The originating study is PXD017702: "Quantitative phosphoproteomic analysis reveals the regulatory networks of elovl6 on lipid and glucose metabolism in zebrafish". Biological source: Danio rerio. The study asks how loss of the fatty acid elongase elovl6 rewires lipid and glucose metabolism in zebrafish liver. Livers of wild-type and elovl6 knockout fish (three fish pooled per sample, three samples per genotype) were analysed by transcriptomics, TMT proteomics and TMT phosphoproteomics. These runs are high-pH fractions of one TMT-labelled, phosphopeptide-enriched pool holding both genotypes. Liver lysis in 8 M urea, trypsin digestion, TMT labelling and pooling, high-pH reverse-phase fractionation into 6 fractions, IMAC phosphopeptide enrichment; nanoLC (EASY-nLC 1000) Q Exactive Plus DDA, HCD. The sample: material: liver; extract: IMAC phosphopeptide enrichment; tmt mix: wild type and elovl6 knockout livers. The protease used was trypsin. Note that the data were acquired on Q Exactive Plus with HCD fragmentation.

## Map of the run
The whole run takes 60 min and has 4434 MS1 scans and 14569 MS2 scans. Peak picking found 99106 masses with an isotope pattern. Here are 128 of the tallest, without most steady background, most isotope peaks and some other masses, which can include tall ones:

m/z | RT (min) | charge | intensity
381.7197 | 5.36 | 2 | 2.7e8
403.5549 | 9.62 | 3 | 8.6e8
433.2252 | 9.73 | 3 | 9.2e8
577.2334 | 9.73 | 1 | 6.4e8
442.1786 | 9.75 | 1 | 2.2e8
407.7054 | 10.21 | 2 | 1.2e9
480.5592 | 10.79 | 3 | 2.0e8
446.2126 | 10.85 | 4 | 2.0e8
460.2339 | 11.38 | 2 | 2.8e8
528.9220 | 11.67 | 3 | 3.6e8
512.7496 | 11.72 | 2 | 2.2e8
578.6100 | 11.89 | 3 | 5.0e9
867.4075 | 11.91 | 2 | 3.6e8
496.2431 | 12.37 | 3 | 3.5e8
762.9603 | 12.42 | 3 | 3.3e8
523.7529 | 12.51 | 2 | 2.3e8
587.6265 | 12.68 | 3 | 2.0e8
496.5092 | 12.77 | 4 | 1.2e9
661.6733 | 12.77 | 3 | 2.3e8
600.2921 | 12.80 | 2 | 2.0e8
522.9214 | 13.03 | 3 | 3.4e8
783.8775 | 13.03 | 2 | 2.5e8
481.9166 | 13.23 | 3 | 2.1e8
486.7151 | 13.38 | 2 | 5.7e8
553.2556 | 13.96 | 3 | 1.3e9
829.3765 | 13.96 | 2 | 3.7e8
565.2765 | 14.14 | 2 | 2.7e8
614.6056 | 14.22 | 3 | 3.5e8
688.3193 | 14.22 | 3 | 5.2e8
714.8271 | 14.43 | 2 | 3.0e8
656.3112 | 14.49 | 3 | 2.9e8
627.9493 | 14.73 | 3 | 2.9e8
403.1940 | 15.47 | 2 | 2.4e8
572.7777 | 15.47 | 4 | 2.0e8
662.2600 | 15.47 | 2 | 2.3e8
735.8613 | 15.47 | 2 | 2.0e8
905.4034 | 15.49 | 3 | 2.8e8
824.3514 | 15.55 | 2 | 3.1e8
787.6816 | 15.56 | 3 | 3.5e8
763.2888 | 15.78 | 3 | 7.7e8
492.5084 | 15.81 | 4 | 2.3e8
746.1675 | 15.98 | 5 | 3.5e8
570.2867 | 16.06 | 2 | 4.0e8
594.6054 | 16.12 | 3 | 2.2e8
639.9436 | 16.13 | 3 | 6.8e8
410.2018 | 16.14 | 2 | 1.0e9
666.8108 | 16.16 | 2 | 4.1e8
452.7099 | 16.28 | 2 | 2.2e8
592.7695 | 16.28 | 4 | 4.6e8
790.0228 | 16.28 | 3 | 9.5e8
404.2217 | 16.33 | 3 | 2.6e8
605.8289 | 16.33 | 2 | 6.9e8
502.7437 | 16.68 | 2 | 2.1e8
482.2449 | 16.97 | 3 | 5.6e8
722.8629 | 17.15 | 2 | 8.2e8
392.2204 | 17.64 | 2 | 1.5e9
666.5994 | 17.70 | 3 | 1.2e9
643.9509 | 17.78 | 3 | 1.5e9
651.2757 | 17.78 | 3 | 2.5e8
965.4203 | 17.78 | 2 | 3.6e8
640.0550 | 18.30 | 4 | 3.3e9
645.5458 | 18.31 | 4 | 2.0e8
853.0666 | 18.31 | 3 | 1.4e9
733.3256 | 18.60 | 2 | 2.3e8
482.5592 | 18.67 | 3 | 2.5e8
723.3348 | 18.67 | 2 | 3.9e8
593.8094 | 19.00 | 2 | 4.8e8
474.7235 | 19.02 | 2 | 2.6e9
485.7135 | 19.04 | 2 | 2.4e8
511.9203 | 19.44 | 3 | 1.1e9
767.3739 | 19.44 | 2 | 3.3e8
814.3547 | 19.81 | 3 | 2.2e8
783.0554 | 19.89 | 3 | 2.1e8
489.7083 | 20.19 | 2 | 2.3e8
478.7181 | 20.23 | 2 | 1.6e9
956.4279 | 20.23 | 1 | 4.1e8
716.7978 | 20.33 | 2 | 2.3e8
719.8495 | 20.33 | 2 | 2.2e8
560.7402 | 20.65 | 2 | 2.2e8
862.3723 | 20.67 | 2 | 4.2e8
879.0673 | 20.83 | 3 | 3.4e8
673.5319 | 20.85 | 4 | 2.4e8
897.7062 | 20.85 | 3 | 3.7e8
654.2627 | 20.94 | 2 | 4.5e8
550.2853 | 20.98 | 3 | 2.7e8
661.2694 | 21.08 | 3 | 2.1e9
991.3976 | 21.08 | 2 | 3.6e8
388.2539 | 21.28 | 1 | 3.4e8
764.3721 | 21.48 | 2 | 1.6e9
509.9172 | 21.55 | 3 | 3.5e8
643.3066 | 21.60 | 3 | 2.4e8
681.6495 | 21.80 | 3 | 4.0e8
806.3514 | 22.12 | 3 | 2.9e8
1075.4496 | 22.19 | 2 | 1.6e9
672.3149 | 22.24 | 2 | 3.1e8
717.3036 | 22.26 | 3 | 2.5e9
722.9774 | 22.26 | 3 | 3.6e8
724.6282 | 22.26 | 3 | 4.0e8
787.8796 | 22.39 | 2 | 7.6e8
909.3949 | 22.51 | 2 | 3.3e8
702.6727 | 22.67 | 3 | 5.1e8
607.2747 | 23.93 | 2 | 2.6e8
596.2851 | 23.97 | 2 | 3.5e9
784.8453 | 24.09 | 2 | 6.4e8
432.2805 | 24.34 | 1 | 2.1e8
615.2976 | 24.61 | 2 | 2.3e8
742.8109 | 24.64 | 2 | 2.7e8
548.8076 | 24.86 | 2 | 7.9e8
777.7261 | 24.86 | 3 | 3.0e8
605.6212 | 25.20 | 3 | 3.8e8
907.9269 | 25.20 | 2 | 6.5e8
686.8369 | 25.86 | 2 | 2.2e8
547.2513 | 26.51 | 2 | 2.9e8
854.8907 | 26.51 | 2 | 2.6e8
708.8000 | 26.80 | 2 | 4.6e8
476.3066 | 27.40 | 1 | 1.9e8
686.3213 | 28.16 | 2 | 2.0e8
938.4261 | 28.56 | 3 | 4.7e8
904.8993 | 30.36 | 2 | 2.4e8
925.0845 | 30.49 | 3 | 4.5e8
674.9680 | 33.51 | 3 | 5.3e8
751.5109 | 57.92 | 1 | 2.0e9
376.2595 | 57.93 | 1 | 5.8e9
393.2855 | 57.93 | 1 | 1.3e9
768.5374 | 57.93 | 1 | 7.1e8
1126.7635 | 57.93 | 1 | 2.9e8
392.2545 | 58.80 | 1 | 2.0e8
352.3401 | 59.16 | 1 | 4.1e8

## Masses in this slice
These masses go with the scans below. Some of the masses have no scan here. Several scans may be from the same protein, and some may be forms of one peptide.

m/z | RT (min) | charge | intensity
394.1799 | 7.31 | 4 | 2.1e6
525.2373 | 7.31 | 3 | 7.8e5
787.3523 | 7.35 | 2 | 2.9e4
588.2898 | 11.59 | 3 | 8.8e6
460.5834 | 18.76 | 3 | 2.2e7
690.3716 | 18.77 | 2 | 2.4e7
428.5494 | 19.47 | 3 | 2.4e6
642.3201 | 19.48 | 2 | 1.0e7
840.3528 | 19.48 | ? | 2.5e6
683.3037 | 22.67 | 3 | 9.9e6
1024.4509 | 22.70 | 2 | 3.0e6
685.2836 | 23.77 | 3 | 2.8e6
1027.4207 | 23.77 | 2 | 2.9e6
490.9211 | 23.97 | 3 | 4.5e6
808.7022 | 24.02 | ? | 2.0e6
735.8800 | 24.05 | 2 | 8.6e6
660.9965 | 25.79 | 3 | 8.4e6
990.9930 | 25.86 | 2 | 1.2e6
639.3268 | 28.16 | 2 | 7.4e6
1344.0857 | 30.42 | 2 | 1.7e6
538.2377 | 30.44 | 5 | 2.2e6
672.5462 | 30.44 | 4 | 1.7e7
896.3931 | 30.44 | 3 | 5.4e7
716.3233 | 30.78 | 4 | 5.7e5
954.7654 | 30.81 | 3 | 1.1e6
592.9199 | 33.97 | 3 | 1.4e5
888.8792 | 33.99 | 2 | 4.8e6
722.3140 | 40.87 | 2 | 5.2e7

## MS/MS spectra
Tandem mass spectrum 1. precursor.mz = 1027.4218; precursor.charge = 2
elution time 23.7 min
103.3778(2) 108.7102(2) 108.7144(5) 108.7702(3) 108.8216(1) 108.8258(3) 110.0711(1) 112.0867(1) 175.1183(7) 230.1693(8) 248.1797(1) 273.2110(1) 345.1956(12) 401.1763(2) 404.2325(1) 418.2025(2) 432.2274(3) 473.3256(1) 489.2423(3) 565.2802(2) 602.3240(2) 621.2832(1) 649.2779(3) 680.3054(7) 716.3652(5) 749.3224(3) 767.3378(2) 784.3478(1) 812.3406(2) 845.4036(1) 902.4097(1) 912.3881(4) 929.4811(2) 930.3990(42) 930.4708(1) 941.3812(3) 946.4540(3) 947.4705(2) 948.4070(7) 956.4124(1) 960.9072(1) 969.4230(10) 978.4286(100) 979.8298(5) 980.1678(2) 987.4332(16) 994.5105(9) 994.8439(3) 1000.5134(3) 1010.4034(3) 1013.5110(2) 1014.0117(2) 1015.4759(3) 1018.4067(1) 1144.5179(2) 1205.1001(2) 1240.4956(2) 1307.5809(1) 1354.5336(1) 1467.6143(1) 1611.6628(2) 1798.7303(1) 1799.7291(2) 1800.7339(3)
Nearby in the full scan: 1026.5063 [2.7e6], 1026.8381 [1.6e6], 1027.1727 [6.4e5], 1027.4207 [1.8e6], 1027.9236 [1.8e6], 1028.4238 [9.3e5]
Identified fragments: prec-H3PO4^2+ (978.43) | b1 (345.20) | intact tag (230.17) | y1 (175.12) | y6 (716.37) | b6 (941.38) | b4 (649.28) | b7-H3PO4 (1010.40) | y9-H3PO4 (1015.48) | y8 (946.45) | b2 (432.23) | y14-H3PO4 (1611.66) | y10-H3PO4 (1144.52) | b5 (812.34) | y3-NH3 (401.18) | y3 (418.20) | y5 (602.32) | b9-H3PO4 (1240.50) | b11-H3PO4 (1467.61) | b10-H3PO4 (1354.53) | y7 (845.40) | a4 (621.28) | a2 (404.23) | imm R-NH3 (112.09) | a5 (784.35) | y11-H3PO4 (1307.58) | prec-H2O^2+ (1018.41)
Sequence: (tmt)-DSGC(cam)YES(ph)TENLANER (almost certain, 98%)
From: SAM and SH3 domain-containing 3 (sash3, E7EZR2)

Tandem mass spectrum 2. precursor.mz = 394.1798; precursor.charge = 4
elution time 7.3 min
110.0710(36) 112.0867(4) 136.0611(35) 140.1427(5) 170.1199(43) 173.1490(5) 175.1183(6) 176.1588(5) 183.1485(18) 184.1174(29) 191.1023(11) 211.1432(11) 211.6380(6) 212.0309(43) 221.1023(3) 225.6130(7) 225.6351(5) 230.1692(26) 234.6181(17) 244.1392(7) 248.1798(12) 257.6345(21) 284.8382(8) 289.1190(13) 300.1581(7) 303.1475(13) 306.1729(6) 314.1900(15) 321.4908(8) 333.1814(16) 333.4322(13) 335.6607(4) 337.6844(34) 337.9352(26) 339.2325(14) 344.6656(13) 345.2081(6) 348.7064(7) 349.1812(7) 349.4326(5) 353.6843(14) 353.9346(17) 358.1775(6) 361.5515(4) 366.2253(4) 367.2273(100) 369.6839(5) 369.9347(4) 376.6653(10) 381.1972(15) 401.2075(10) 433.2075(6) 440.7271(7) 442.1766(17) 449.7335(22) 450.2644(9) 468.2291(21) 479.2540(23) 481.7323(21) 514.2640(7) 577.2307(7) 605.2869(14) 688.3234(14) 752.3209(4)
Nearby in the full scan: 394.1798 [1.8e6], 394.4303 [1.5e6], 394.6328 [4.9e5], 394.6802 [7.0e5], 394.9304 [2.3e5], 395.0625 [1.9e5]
Identified fragments: b1 (367.23) | imm H (110.07) | b1^2+ (184.12) | intact tag (230.17) | y8-H3PO4^2+ (481.73) | y4-H3PO4 (468.23) | b2^2+ (257.63) | y4-H3PO4^2+ (234.62) | y3-H3PO4 (381.20) | a1 (339.23) | y5-H3PO4 (605.29) | y5-H3PO4^2+ (303.15) | y3-H3PO4^2+ (191.10) | y6-H3PO4^2+ (376.67) | b2-CH4SO (450.26) | y2-H3PO4 (244.14) | b2 (514.26) | y7-H3PO4^2+ (433.21) | y1 (175.12) | internal M(ox)PL (358.18) | prec-H3PO4^4+ (369.68) | imm R-NH3 (112.09) | prec-H3PO4^4+ isotope (369.93) | y6-H3PO4 (752.32)
Sequence: (tmt)-HM(ox)PLM(ox)HSHS(ph)R (almost certain, 99%)
From: SH3 and multiple ankyrin repeat domains protein 3 isoform X1 (shank3a, A0AC58HWG2)

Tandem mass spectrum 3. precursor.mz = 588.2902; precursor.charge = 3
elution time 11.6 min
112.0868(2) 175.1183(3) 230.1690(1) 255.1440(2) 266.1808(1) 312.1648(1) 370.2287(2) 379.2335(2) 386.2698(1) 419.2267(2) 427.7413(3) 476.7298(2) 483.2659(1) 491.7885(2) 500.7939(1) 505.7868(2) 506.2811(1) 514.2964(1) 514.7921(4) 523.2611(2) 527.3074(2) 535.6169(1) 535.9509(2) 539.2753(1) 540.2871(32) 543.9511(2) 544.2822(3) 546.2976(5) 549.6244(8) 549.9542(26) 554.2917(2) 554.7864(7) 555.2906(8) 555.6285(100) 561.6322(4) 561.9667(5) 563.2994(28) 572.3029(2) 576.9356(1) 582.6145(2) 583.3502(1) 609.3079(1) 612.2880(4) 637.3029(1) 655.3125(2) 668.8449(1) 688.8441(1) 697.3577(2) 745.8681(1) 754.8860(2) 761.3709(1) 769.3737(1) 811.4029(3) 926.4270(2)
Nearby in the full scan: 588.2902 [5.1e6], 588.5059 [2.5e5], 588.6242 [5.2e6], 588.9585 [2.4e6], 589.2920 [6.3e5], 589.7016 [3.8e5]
Identified fragments: prec-H3PO4^3+ (555.63) | y6 (540.29) | b8-H3PO4^2+ (563.30) | b8^2+ (612.29) | b5-H3PO4^2+ (427.74) | y1 (175.12) | y9 (811.40) | b12-H3PO4^2+ (697.36) | b4-H3PO4^2+ (370.23) | b7-H3PO4^2+ (505.79) | y7 (655.31) | prec-NH3^3+ (582.61) | y2-NH3 (255.14) | imm R-NH3 (112.09) | y10 (926.43) | b5^2+ (476.73) | y6-NH3 (523.26) | y5 (483.27) | intact tag (230.17) | b11-H3PO4^2+ (668.84) | y3-NH3 (312.16) | b1 (386.27) | b3-H3PO4 (583.35)
Sequence: (tmt)-RQS(ph)RDGVN(deam)GPGGPR (highly likely, 90%)
From: Kinesin light chain 2 isoform X1 (klc2, A0AC58FZH5)

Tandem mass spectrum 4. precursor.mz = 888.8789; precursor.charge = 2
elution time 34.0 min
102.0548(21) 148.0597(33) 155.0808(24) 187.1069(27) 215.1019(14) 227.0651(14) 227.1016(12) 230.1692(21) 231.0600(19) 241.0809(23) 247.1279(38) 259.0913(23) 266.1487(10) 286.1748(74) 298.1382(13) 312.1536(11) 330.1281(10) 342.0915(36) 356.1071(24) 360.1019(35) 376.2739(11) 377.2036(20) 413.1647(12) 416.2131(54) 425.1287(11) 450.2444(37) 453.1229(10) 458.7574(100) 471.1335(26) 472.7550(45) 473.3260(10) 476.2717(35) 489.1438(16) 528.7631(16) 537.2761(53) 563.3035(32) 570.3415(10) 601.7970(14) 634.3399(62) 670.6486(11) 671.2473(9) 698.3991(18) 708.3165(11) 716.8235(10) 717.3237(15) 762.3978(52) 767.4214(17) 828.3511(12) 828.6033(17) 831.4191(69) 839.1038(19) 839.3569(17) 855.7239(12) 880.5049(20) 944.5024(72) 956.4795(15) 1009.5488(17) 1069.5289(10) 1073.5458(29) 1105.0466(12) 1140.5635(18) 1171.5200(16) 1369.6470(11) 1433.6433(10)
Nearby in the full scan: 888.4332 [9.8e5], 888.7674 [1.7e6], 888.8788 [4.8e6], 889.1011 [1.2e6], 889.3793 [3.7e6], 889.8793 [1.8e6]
Identified fragments: b7-H3PO4 (944.50) | b6-H3PO4 (831.42) | b4 (634.34) | b5 (762.40) | y2 (247.13) | internal EDD-H2O (342.09) | internal EDD (360.10) | b2 (476.27) | y1 (148.06) | b3 (563.30) | b8-H3PO4 (1073.55) | intact tag (230.17) | imm E (102.05) | b1 (377.20) | b5-CH4SO (698.40) | internal EEDD (489.14) | b8 (1171.52) | b4-CH4SO (570.34) | internal DDV (330.13)
Sequence: (tmt)-M(ox)VSAQS(ph)LEEDDVE (almost certain, 99%)
From: Translocase of outer mitochondrial membrane 20 (tomm20a, A0AB40ED33)

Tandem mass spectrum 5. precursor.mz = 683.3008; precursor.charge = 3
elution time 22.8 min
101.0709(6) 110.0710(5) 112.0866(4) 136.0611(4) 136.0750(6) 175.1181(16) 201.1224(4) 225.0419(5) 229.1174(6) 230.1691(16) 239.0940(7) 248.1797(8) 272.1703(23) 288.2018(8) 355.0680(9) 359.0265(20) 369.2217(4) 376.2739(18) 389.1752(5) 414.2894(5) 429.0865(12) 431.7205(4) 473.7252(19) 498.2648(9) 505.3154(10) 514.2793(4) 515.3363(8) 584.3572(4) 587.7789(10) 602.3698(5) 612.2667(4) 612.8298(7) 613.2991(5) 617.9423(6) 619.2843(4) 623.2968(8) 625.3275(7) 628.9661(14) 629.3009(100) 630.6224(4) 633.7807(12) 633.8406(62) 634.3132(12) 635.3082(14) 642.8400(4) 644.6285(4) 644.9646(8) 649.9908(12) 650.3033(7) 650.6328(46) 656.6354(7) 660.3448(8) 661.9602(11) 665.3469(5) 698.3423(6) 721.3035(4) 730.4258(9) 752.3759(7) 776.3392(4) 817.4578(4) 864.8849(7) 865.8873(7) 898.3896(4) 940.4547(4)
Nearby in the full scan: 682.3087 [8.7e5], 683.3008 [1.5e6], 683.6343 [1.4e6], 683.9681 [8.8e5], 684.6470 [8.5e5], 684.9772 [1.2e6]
Identified fragments: y2 (272.17) | intact tag (230.17) | y1 (175.12) | b5 (730.43) | y4 (498.26) | b3 (515.34) | imm Q (101.07) | b2 (414.29) | b4 (602.37) | imm R-NH3 (112.09) | b6 (817.46) | b4-H2O (584.36)
Sequence: (tmt)-ALTSQSQS(ph)PSSS(ph)PEPR (about even, 50%); else (tmt)-ALTSQSQS(ph)PSS(ph)SPEPR (less likely, 15%); else (tmt)-ALTSQSQS(ph)PS(ph)SSPEPR (less likely, 10%); else (tmt)-ALTSQSQSPSS(ph)S(ph)PEPR (less likely, 10%); else anything else (less likely, 15%)
Same sequence; the site is what is uncertain.
From: SH3 and multiple ankyrin repeat domains protein 3 isoform X1 (shank3a, A0AC58HWG2)

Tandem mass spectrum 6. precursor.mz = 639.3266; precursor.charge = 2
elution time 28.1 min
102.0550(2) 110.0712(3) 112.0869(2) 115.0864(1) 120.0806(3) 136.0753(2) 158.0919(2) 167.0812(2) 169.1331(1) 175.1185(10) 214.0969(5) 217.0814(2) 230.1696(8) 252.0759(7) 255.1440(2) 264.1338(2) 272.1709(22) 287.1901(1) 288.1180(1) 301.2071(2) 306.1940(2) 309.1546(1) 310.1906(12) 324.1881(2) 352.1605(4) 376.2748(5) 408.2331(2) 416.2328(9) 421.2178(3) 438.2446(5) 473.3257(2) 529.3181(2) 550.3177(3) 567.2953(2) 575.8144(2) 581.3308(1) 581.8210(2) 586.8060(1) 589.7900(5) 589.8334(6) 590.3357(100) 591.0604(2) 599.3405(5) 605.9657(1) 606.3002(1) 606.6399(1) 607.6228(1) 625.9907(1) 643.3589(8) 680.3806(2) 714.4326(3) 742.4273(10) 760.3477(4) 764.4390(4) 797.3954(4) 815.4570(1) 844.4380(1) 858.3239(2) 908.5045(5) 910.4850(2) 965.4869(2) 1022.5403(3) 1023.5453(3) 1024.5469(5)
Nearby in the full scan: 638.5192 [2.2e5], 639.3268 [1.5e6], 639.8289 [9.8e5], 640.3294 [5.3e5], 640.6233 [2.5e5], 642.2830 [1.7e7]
Identified fragments: prec-H3PO4^2+ (590.34) | y2 (272.17) | b5 (742.43) | y1 (175.12) | b2 (416.23) | b4 (643.36) | intact tag (230.17) | b7-H3PO4 (908.50) | y4-H3PO4 (438.24) | y7-H3PO4 (764.44) | a5 (714.43) | y2-NH3 (255.14) | b3 (529.32) | y1-NH3 (158.09) | imm R-NH3 (112.09) | b1 (301.21)
Sequence: (tmt)-ADINVPS(ph)PR (almost certain, 99%)
From: Histone-lysine N-methyltransferase 2C (kmt2d, A0A8M3B696)

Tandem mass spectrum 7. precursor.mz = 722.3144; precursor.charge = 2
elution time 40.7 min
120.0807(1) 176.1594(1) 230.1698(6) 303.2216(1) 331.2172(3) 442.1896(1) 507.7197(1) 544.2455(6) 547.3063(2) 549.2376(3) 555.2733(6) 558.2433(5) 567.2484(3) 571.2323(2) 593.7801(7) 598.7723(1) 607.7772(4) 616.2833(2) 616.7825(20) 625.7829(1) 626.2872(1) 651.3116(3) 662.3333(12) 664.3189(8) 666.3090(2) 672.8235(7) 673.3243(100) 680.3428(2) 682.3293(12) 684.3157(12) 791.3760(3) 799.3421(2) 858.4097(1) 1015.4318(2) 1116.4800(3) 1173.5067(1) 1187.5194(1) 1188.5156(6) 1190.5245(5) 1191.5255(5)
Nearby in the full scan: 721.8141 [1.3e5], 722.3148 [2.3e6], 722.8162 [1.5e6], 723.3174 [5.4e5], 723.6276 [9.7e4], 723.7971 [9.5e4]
Identified fragments: no ion series assigned
Sequence: not identified

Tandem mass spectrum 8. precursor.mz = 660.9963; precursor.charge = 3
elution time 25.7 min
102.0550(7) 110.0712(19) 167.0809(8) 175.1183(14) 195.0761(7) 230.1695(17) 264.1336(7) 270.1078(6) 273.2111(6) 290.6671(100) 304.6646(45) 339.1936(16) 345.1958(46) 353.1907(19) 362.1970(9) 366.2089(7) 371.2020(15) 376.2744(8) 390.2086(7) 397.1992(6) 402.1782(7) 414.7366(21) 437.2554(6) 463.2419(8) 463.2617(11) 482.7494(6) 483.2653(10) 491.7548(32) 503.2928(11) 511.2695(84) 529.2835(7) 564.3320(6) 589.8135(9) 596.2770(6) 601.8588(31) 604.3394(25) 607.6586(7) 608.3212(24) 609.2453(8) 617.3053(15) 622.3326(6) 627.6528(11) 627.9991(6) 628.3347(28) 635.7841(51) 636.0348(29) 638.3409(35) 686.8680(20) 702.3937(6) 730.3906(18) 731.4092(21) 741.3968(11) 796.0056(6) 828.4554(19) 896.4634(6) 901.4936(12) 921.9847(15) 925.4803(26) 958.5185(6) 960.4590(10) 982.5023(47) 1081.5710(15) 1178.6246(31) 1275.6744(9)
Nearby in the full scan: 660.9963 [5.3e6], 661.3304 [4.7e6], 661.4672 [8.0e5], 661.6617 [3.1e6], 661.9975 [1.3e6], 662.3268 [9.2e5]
Identified fragments: b3-H3PO4 (511.27) | y10 (982.50) | b1 (345.20) | y13^2+ (638.34) | y10^2+ (491.75) | y12 (1178.62) | prec-H3PO4^3+ (628.33) | y9 (925.48) | y6 (604.34) | b4-H3PO4 (608.32) | y14^2+ (686.87) | imm H (110.07) | intact tag (230.17) | y11 (1081.57) | y7^2+ (371.20) | y1 (175.12) | b7-H3PO4 (901.49) | y5 (503.29) | y7 (741.40) | y7-H2O^2+ (362.20) | y12^2+ (589.81) | y13 (1275.67) | b3 (609.25) | y9^2+ (463.24) | y4 (390.21) | b8-H3PO4 (958.52) | y10-H2O^2+ (482.75)
Sequence: (tmt)-DPS(ph)PPPVGPSHTLSGAR (almost certain, 99%)
From: SH3 and multiple ankyrin repeat domains protein 3 isoform X1 (shank3a, A0AC58HWG2)

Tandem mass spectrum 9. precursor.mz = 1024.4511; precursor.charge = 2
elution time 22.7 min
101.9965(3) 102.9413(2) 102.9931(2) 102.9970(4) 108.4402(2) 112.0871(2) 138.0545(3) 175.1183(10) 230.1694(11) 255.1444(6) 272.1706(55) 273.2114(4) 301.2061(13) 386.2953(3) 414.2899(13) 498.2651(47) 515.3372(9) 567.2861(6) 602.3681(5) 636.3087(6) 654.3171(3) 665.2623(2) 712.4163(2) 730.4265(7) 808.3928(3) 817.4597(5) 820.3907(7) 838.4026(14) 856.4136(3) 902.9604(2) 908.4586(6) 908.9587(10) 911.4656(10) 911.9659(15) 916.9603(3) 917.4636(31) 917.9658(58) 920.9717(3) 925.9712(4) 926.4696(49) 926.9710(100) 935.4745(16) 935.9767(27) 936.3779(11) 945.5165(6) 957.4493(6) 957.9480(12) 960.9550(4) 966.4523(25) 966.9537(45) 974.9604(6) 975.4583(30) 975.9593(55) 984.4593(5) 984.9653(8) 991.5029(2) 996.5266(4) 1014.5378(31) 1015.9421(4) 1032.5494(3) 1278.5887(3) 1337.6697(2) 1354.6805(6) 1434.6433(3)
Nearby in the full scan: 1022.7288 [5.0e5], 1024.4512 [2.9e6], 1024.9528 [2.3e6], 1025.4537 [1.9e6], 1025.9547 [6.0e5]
Identified fragments: y2 (272.17) | prec-H3PO4^2+ isotope (975.96) | y4 (498.27) | b8-H3PO4 (1014.54) | prec-H3PO4^2+ (975.46) | y8-H3PO4 (838.40) | b1 (301.21) | b2 (414.29) | intact tag (230.17) | y8 (936.38) | y1 (175.12) | b3 (515.34) | b5 (730.43) | b7 (945.52) | y5-H3PO4 (567.29) | y2-NH3 (255.14) | b6 (817.46) | b4 (602.37) | a1 (273.21) | prec-NH3^2+ (1015.94) | y6-H3PO4 (654.32) | b10-H2O (1278.59) | a2 (386.30) | b5-H2O (712.42) | imm R-NH3 (112.09) | y5 (665.26)
Sequence: (tmt)-ALTSQSQS(ph)PSSS(ph)PEPR (almost certain, 98%)
From: SH3 and multiple ankyrin repeat domains protein 3 isoform X1 (shank3a, A0AC58HWG2)

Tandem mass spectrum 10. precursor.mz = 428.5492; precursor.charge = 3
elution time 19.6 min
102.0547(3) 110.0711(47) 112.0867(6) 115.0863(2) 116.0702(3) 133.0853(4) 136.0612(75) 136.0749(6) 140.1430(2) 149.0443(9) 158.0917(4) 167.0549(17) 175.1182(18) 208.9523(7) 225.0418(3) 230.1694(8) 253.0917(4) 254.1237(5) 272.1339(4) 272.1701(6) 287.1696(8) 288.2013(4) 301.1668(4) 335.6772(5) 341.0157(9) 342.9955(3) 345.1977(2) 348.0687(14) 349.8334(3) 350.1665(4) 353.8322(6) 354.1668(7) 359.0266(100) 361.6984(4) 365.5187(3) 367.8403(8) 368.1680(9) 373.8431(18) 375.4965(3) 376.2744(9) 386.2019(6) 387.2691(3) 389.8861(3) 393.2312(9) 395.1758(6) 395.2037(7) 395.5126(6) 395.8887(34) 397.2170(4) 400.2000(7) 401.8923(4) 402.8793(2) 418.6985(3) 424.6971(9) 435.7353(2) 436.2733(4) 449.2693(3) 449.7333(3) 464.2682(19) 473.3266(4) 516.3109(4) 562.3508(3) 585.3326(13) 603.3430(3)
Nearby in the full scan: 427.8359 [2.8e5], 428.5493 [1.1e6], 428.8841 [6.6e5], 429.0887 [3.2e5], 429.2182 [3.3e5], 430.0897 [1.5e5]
Identified fragments: imm H (110.07) | prec-H3PO4^3+ (395.89) | b2 (464.27) | y1 (175.12) | y5-H3PO4 (585.33) | b1 (393.23) | intact tag (230.17) | b5-H3PO4^2+ (400.20) | imm R-NH3 (112.09) | imm Y (136.07) | b4-H3PO4^2+ (335.68) | a2 (436.27) | y1-NH3 (158.09) | y6-H3PO4^2+ (361.70) | y4 (516.31) | y2 (288.20) | b3^2+ (301.17) | y7-H3PO4^2+ (397.22) | b6-H3PO4^2+ (449.73) | imm E (102.05) | y3 (387.27)
Sequence: (tmt)-YAHS(ph)EVLR (almost certain, 98%)
From: Plakophilin-2 (pkp2, B0BF33)

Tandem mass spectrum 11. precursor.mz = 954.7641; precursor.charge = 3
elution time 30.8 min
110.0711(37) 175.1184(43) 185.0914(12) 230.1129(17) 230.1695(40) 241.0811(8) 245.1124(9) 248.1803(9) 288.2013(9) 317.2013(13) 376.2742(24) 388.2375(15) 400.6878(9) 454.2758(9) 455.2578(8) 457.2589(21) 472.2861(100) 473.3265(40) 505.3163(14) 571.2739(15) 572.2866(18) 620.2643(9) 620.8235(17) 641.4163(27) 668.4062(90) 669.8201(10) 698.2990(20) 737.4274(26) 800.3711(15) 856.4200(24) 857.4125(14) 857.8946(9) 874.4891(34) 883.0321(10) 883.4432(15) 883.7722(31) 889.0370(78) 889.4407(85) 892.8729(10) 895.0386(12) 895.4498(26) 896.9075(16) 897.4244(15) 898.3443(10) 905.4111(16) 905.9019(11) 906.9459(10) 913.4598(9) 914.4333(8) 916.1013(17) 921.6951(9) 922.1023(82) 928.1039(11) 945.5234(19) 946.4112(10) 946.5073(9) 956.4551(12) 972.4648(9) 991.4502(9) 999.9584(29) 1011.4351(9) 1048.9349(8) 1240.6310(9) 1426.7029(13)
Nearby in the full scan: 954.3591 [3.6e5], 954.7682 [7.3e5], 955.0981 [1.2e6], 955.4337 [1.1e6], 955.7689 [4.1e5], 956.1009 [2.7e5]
Identified fragments: y4 (472.29) | y6 (668.41) | prec-H3PO4^3+ (922.10) | y1 (175.12) | intact tag (230.17) | imm H (110.07) | y8-H3PO4 (874.49) | y7-H3PO4 (737.43) | b3-H3PO4 (457.26) | y9-H3PO4 (945.52) | b4-H3PO4 (572.29) | y12-H3PO4^2+ (620.82) | b6-H3PO4 (800.37) | b2 (388.24) | b1 (317.20) | internal PS (185.09) | b6 (898.34) | y12^2+ (669.82) | y2 (288.20) | y4-H2O (454.28) | y8 (972.46) | b7 (1011.44) | b7-H3PO4 (913.46) | y4-NH3 (455.26)
Sequence: (tmt)-SAS(ph)DNNLNNVADASHAHS(ph)PVPSLR (almost certain, 99%)
From: SH3 and multiple ankyrin repeat domains protein 3 isoform X1 (shank3a, A0AC58HWG2)

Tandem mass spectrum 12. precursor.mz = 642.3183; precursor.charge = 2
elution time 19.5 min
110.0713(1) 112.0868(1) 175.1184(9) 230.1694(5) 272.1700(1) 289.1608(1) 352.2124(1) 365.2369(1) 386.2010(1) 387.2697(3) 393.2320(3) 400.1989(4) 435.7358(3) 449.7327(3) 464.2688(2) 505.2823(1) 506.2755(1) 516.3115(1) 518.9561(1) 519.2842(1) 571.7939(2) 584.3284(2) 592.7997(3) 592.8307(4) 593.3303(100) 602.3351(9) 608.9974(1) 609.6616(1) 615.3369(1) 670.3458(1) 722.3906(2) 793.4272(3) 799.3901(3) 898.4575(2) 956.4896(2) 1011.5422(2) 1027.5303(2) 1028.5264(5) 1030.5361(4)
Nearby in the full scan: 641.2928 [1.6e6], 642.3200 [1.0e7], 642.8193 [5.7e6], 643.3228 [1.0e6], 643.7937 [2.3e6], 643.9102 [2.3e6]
The same neutral mass as scan 10, at another charge and at about the same time. Recurring here: that scan's b1, b2, y1, y3 and y4.
Identified fragments: prec-H3PO4^2+ (593.33) | y1 (175.12) | intact tag (230.17) | b5-H3PO4^2+ (400.20) | b6-H3PO4^2+ (449.73) | y7-H3PO4 (793.43) | y3 (387.27) | b1 (393.23) | b5-H3PO4 (799.39) | b2 (464.27) | y6-H3PO4 (722.39) | b6-H3PO4 (898.46) | b7-H3PO4 (1011.54) | b4-H3PO4 (670.35) | b7-H3PO4^2+ (506.28) | a1 (365.24) | imm H (110.07) | y4 (516.31) | imm R-NH3 (112.09)
Sequence: (tmt)-YAHS(ph)EVLR (highly likely, 85%); else anything else (less likely, 15%)
From: Plakophilin-2 (pkp2, B0BF33)

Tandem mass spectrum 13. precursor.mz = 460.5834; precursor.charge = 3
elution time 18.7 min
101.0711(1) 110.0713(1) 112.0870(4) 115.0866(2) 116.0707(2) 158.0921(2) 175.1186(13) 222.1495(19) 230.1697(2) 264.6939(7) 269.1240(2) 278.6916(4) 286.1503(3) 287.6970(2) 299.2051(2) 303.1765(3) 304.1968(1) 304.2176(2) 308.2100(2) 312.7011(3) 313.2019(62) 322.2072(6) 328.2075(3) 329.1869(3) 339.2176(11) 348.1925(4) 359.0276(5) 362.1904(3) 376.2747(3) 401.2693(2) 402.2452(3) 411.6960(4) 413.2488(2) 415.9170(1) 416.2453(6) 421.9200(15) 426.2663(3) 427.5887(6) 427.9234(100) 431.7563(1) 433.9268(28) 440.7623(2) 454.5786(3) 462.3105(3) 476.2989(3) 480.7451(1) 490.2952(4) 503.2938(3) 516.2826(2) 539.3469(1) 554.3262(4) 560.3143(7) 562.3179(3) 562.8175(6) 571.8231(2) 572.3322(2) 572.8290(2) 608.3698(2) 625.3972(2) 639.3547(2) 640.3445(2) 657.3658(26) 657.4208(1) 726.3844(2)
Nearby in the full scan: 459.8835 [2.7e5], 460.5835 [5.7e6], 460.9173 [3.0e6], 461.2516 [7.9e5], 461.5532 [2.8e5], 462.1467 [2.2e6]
Identified fragments: prec-H3PO4^3+ (427.92) | b4-H3PO4^2+ (313.20) | y6 (657.37) | b2^2+ (222.15) | y1 (175.12) | y5 (560.31) | b8-H3PO4^2+ (490.30) | imm R-NH3 (112.09) | b3^2+ (278.69) | b9-H3PO4^2+ (554.33) | y6^2+ (329.19) | b4^2+ (362.19) | y4 (503.29) | y2-NH3 (286.15) | prec-H2O^3+ (454.58) | b2-NH3 (426.27) | y2 (303.18) | y3 (402.25) | b7-H3PO4^2+ (440.76) | y1-NH3 (158.09) | y6-H2O (639.35) | y7-H3PO4 (726.38) | y6-NH3 (640.34) | intact tag (230.17) | b4-H3PO4 (625.40) | imm Q (101.07) | b3-NH3 (539.35) | b7-H2O^2+ (480.75)
Sequence: (tmt)-GRLS(ph)PGTVQR (almost certain, 99%)
From: SH3 and multiple ankyrin repeat domains protein 3 isoform X1 (shank3a, A0AC58HWG2)

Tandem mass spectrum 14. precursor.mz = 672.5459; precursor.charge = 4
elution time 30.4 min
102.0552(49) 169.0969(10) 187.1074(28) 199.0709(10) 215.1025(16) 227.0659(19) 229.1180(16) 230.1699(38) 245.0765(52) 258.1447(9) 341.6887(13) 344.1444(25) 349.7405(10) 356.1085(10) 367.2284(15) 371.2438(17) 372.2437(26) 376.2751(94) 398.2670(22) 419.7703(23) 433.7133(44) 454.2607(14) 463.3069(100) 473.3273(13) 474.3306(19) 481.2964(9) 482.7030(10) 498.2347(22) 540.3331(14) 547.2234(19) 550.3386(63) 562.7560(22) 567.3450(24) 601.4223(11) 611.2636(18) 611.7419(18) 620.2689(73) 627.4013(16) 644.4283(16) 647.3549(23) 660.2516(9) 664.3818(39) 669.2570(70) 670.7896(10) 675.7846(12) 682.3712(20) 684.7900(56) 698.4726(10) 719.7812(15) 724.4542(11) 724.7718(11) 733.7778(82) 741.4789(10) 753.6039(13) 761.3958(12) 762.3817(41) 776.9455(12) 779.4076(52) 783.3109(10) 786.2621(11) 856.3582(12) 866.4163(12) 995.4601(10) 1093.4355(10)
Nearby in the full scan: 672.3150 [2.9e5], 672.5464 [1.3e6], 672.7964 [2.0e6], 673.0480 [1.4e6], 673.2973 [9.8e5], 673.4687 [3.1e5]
Identified fragments: y2 (463.31) | y1 (376.28) | b10^2+ (733.78) | b9-H3PO4^2+ (620.27) | b9^2+ (669.26) | y3 (550.34) | b10-H3PO4^2+ (684.79) | y5 (779.41) | internal DE (245.08) | imm E (102.06) | b6-H3PO4^2+ (433.71) | y5-NH3 (762.38) | y4 (664.38) | intact tag (230.17) | internal DV-CO (187.11) | internal DEV (344.14) | b3 (567.35) | y4-NH3 (647.35) | b8-H3PO4^2+ (562.76) | b7-H3PO4^2+ (498.23) | b4 (682.37) | b7^2+ (547.22) | internal DE-H2O (227.07) | b8^2+ (611.74) | internal LD (229.12) | internal DV (215.10) | b1 (367.23) | b2 (454.26) | b4^2+ (341.69) | b6-H3PO4 (866.42) | y5-H2O (761.40) | b13-H3PO4^2+ (856.36) | b10-H2O^2+ (724.77) | b11^2+ (783.31) | b6^2+ (482.70) | b7 (1093.44) | b7-H3PO4 (995.46) | b9-H2O^2+ (660.25)
Sequence: (tmt)-HSLDS(ph)DEEDEVEDVDNSSK(tmt) (almost certain, 99%)
From: CD2 antigen cytoplasmic tail-binding protein 2 (cd2bp2, Q7ZV87)

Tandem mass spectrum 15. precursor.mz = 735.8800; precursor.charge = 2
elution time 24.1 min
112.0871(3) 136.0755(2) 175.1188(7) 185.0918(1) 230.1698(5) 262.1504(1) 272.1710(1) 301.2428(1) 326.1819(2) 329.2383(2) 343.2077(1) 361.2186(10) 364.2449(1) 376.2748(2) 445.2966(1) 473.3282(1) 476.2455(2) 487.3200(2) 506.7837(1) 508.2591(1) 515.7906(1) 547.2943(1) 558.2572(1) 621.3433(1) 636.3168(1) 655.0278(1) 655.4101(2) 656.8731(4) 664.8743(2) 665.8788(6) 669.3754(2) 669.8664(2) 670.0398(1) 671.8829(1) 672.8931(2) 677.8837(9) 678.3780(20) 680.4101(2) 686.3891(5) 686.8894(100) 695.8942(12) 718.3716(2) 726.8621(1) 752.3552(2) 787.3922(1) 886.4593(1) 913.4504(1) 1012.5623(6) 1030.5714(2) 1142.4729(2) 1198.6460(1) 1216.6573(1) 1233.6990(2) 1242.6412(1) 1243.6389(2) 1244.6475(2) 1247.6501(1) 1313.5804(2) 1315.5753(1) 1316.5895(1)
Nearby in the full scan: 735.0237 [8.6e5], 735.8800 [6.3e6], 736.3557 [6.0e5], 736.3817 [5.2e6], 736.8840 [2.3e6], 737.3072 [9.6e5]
Identified fragments: prec-H3PO4^2+ (686.89) | y3 (361.22) | y1 (175.12) | b7-H3PO4 (1012.56) | intact tag (230.17) | imm R-NH3 (112.09) | y6 (718.37) | y4 (476.25) | b2 (487.32) | b4-H3PO4 (655.41) | y3-H2O (343.21) | y7-H3PO4 (787.39) | y8-H3PO4 (886.46) | y2 (262.15) | b7-H3PO4^2+ (506.78)
Sequence: (tmt)-TRVS(ph)LEDVSR (almost certain, 99%)
From: Transient receptor potential cation channel subfamily M member 7 isoform X1 (trpm7, A0AC58HSD6)

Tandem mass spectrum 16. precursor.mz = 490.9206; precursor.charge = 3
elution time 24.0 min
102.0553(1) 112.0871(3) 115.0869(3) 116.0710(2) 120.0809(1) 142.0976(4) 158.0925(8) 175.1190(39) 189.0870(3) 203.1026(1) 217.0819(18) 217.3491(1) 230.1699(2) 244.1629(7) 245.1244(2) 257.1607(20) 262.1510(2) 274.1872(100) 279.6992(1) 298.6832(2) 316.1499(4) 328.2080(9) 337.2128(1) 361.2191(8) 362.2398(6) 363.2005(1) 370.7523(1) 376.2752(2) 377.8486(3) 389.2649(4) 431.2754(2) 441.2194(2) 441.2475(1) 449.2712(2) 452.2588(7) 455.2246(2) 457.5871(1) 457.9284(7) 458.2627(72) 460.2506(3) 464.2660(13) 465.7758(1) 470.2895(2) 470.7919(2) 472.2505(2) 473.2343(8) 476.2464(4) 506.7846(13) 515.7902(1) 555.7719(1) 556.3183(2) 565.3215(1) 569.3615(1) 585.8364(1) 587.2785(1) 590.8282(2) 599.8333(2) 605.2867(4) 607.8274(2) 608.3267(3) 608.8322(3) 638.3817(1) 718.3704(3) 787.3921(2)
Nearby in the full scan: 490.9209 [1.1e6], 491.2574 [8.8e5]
The same neutral mass as scan 15, at another charge and at about the same time. Shared peaks include that scan's y1, y2, y3, y4 and y6.
Identified fragments: prec-H3PO4^3+ (458.26) | y1 (175.12) | b7-H3PO4^2+ (506.78) | b4-H3PO4^2+ (328.21) | y1-NH3 (158.09) | y3 (361.22) | b2^2+ (244.16) | y5 (605.29) | y4 (476.25) | imm R-NH3 (112.09) | y6 (718.37) | intact tag (230.17) | y2-NH3 (245.12) | b6-H3PO4^2+ (449.27) | b9-H3PO4^2+ (599.83) | y2 (262.15) | b2-NH3 (470.29) | b8-H3PO4^2+ (556.32) | y7-H3PO4 (787.39) | y5-H2O (587.28) | b7^2+ (555.77) | imm E (102.06) | b3-NH3 (569.36)
Sequence: (tmt)-TRVS(ph)LEDVSR (almost certain, 99%)
From: Transient receptor potential cation channel subfamily M member 7 isoform X1 (trpm7, A0AC58HSD6)

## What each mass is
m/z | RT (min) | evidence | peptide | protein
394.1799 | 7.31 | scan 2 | (tmt)-HM(ox)PLM(ox)HSHS(ph)R | shank3a
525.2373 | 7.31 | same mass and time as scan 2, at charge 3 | (tmt)-HM(ox)PLM(ox)HSHS(ph)R | shank3a
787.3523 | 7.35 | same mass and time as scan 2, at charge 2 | (tmt)-HM(ox)PLM(ox)HSHS(ph)R | shank3a
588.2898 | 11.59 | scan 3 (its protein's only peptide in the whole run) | (tmt)-RQS(ph)RDGVN(deam)GPGGPR | klc2 (rests on one peptide)
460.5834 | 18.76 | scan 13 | (tmt)-GRLS(ph)PGTVQR | shank3a
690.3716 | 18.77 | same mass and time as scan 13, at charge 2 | (tmt)-GRLS(ph)PGTVQR | shank3a
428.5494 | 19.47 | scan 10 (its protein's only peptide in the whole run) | (tmt)-YAHS(ph)EVLR | pkp2 (rests on one peptide)
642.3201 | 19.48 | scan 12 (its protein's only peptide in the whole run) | (tmt)-YAHS(ph)EVLR | pkp2 (rests on one peptide)
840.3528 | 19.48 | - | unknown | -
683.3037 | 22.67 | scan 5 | (tmt)-ALTSQSQS(ph)PSSS(ph)PEPR (site uncertain) | shank3a
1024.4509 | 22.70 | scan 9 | (tmt)-ALTSQSQS(ph)PSSS(ph)PEPR | shank3a
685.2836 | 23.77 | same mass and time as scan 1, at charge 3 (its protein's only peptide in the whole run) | (tmt)-DSGC(cam)YES(ph)TENLANER | sash3 (rests on one peptide)
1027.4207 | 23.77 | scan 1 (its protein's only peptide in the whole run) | (tmt)-DSGC(cam)YES(ph)TENLANER | sash3 (rests on one peptide)
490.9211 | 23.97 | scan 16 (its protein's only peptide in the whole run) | (tmt)-TRVS(ph)LEDVSR | trpm7 (rests on one peptide)
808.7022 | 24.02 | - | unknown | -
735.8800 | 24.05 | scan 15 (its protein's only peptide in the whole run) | (tmt)-TRVS(ph)LEDVSR | trpm7 (rests on one peptide)
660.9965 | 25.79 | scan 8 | (tmt)-DPS(ph)PPPVGPSHTLSGAR | shank3a
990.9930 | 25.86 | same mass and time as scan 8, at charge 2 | (tmt)-DPS(ph)PPPVGPSHTLSGAR | shank3a
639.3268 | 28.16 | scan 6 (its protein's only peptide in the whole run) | (tmt)-ADINVPS(ph)PR | kmt2d (rests on one peptide)
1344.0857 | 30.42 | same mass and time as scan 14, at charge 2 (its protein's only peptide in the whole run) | (tmt)-HSLDS(ph)DEEDEVEDVDNSSK(tmt) | cd2bp2 (rests on one peptide)
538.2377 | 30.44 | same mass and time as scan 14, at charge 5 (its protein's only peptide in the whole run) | (tmt)-HSLDS(ph)DEEDEVEDVDNSSK(tmt) | cd2bp2 (rests on one peptide)
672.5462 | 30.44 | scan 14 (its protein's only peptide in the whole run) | (tmt)-HSLDS(ph)DEEDEVEDVDNSSK(tmt) | cd2bp2 (rests on one peptide)
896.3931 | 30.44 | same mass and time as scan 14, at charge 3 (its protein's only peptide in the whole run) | (tmt)-HSLDS(ph)DEEDEVEDVDNSSK(tmt) | cd2bp2 (rests on one peptide)
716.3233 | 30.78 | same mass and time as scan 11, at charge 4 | (tmt)-SAS(ph)DNNLNNVADASHAHS(ph)PVPSLR | shank3a
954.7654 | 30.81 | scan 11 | (tmt)-SAS(ph)DNNLNNVADASHAHS(ph)PVPSLR | shank3a
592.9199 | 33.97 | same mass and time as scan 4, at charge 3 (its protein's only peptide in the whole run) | (tmt)-M(ox)VSAQS(ph)LEEDDVE | tomm20a (rests on one peptide)
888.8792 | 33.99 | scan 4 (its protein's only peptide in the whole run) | (tmt)-M(ox)VSAQS(ph)LEEDDVE | tomm20a (rests on one peptide)
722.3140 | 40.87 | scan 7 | unknown | -

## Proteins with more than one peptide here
- Scans 2, 5, 8, 9, 11 and 13: 5 peptides of SH3 and multiple ankyrin repeat domains protein 3 isoform X1 (shank3a, A0AC58HWG2). These scans cover residues 459-482, 531-567 and 1290-1305 of its 1952 residues.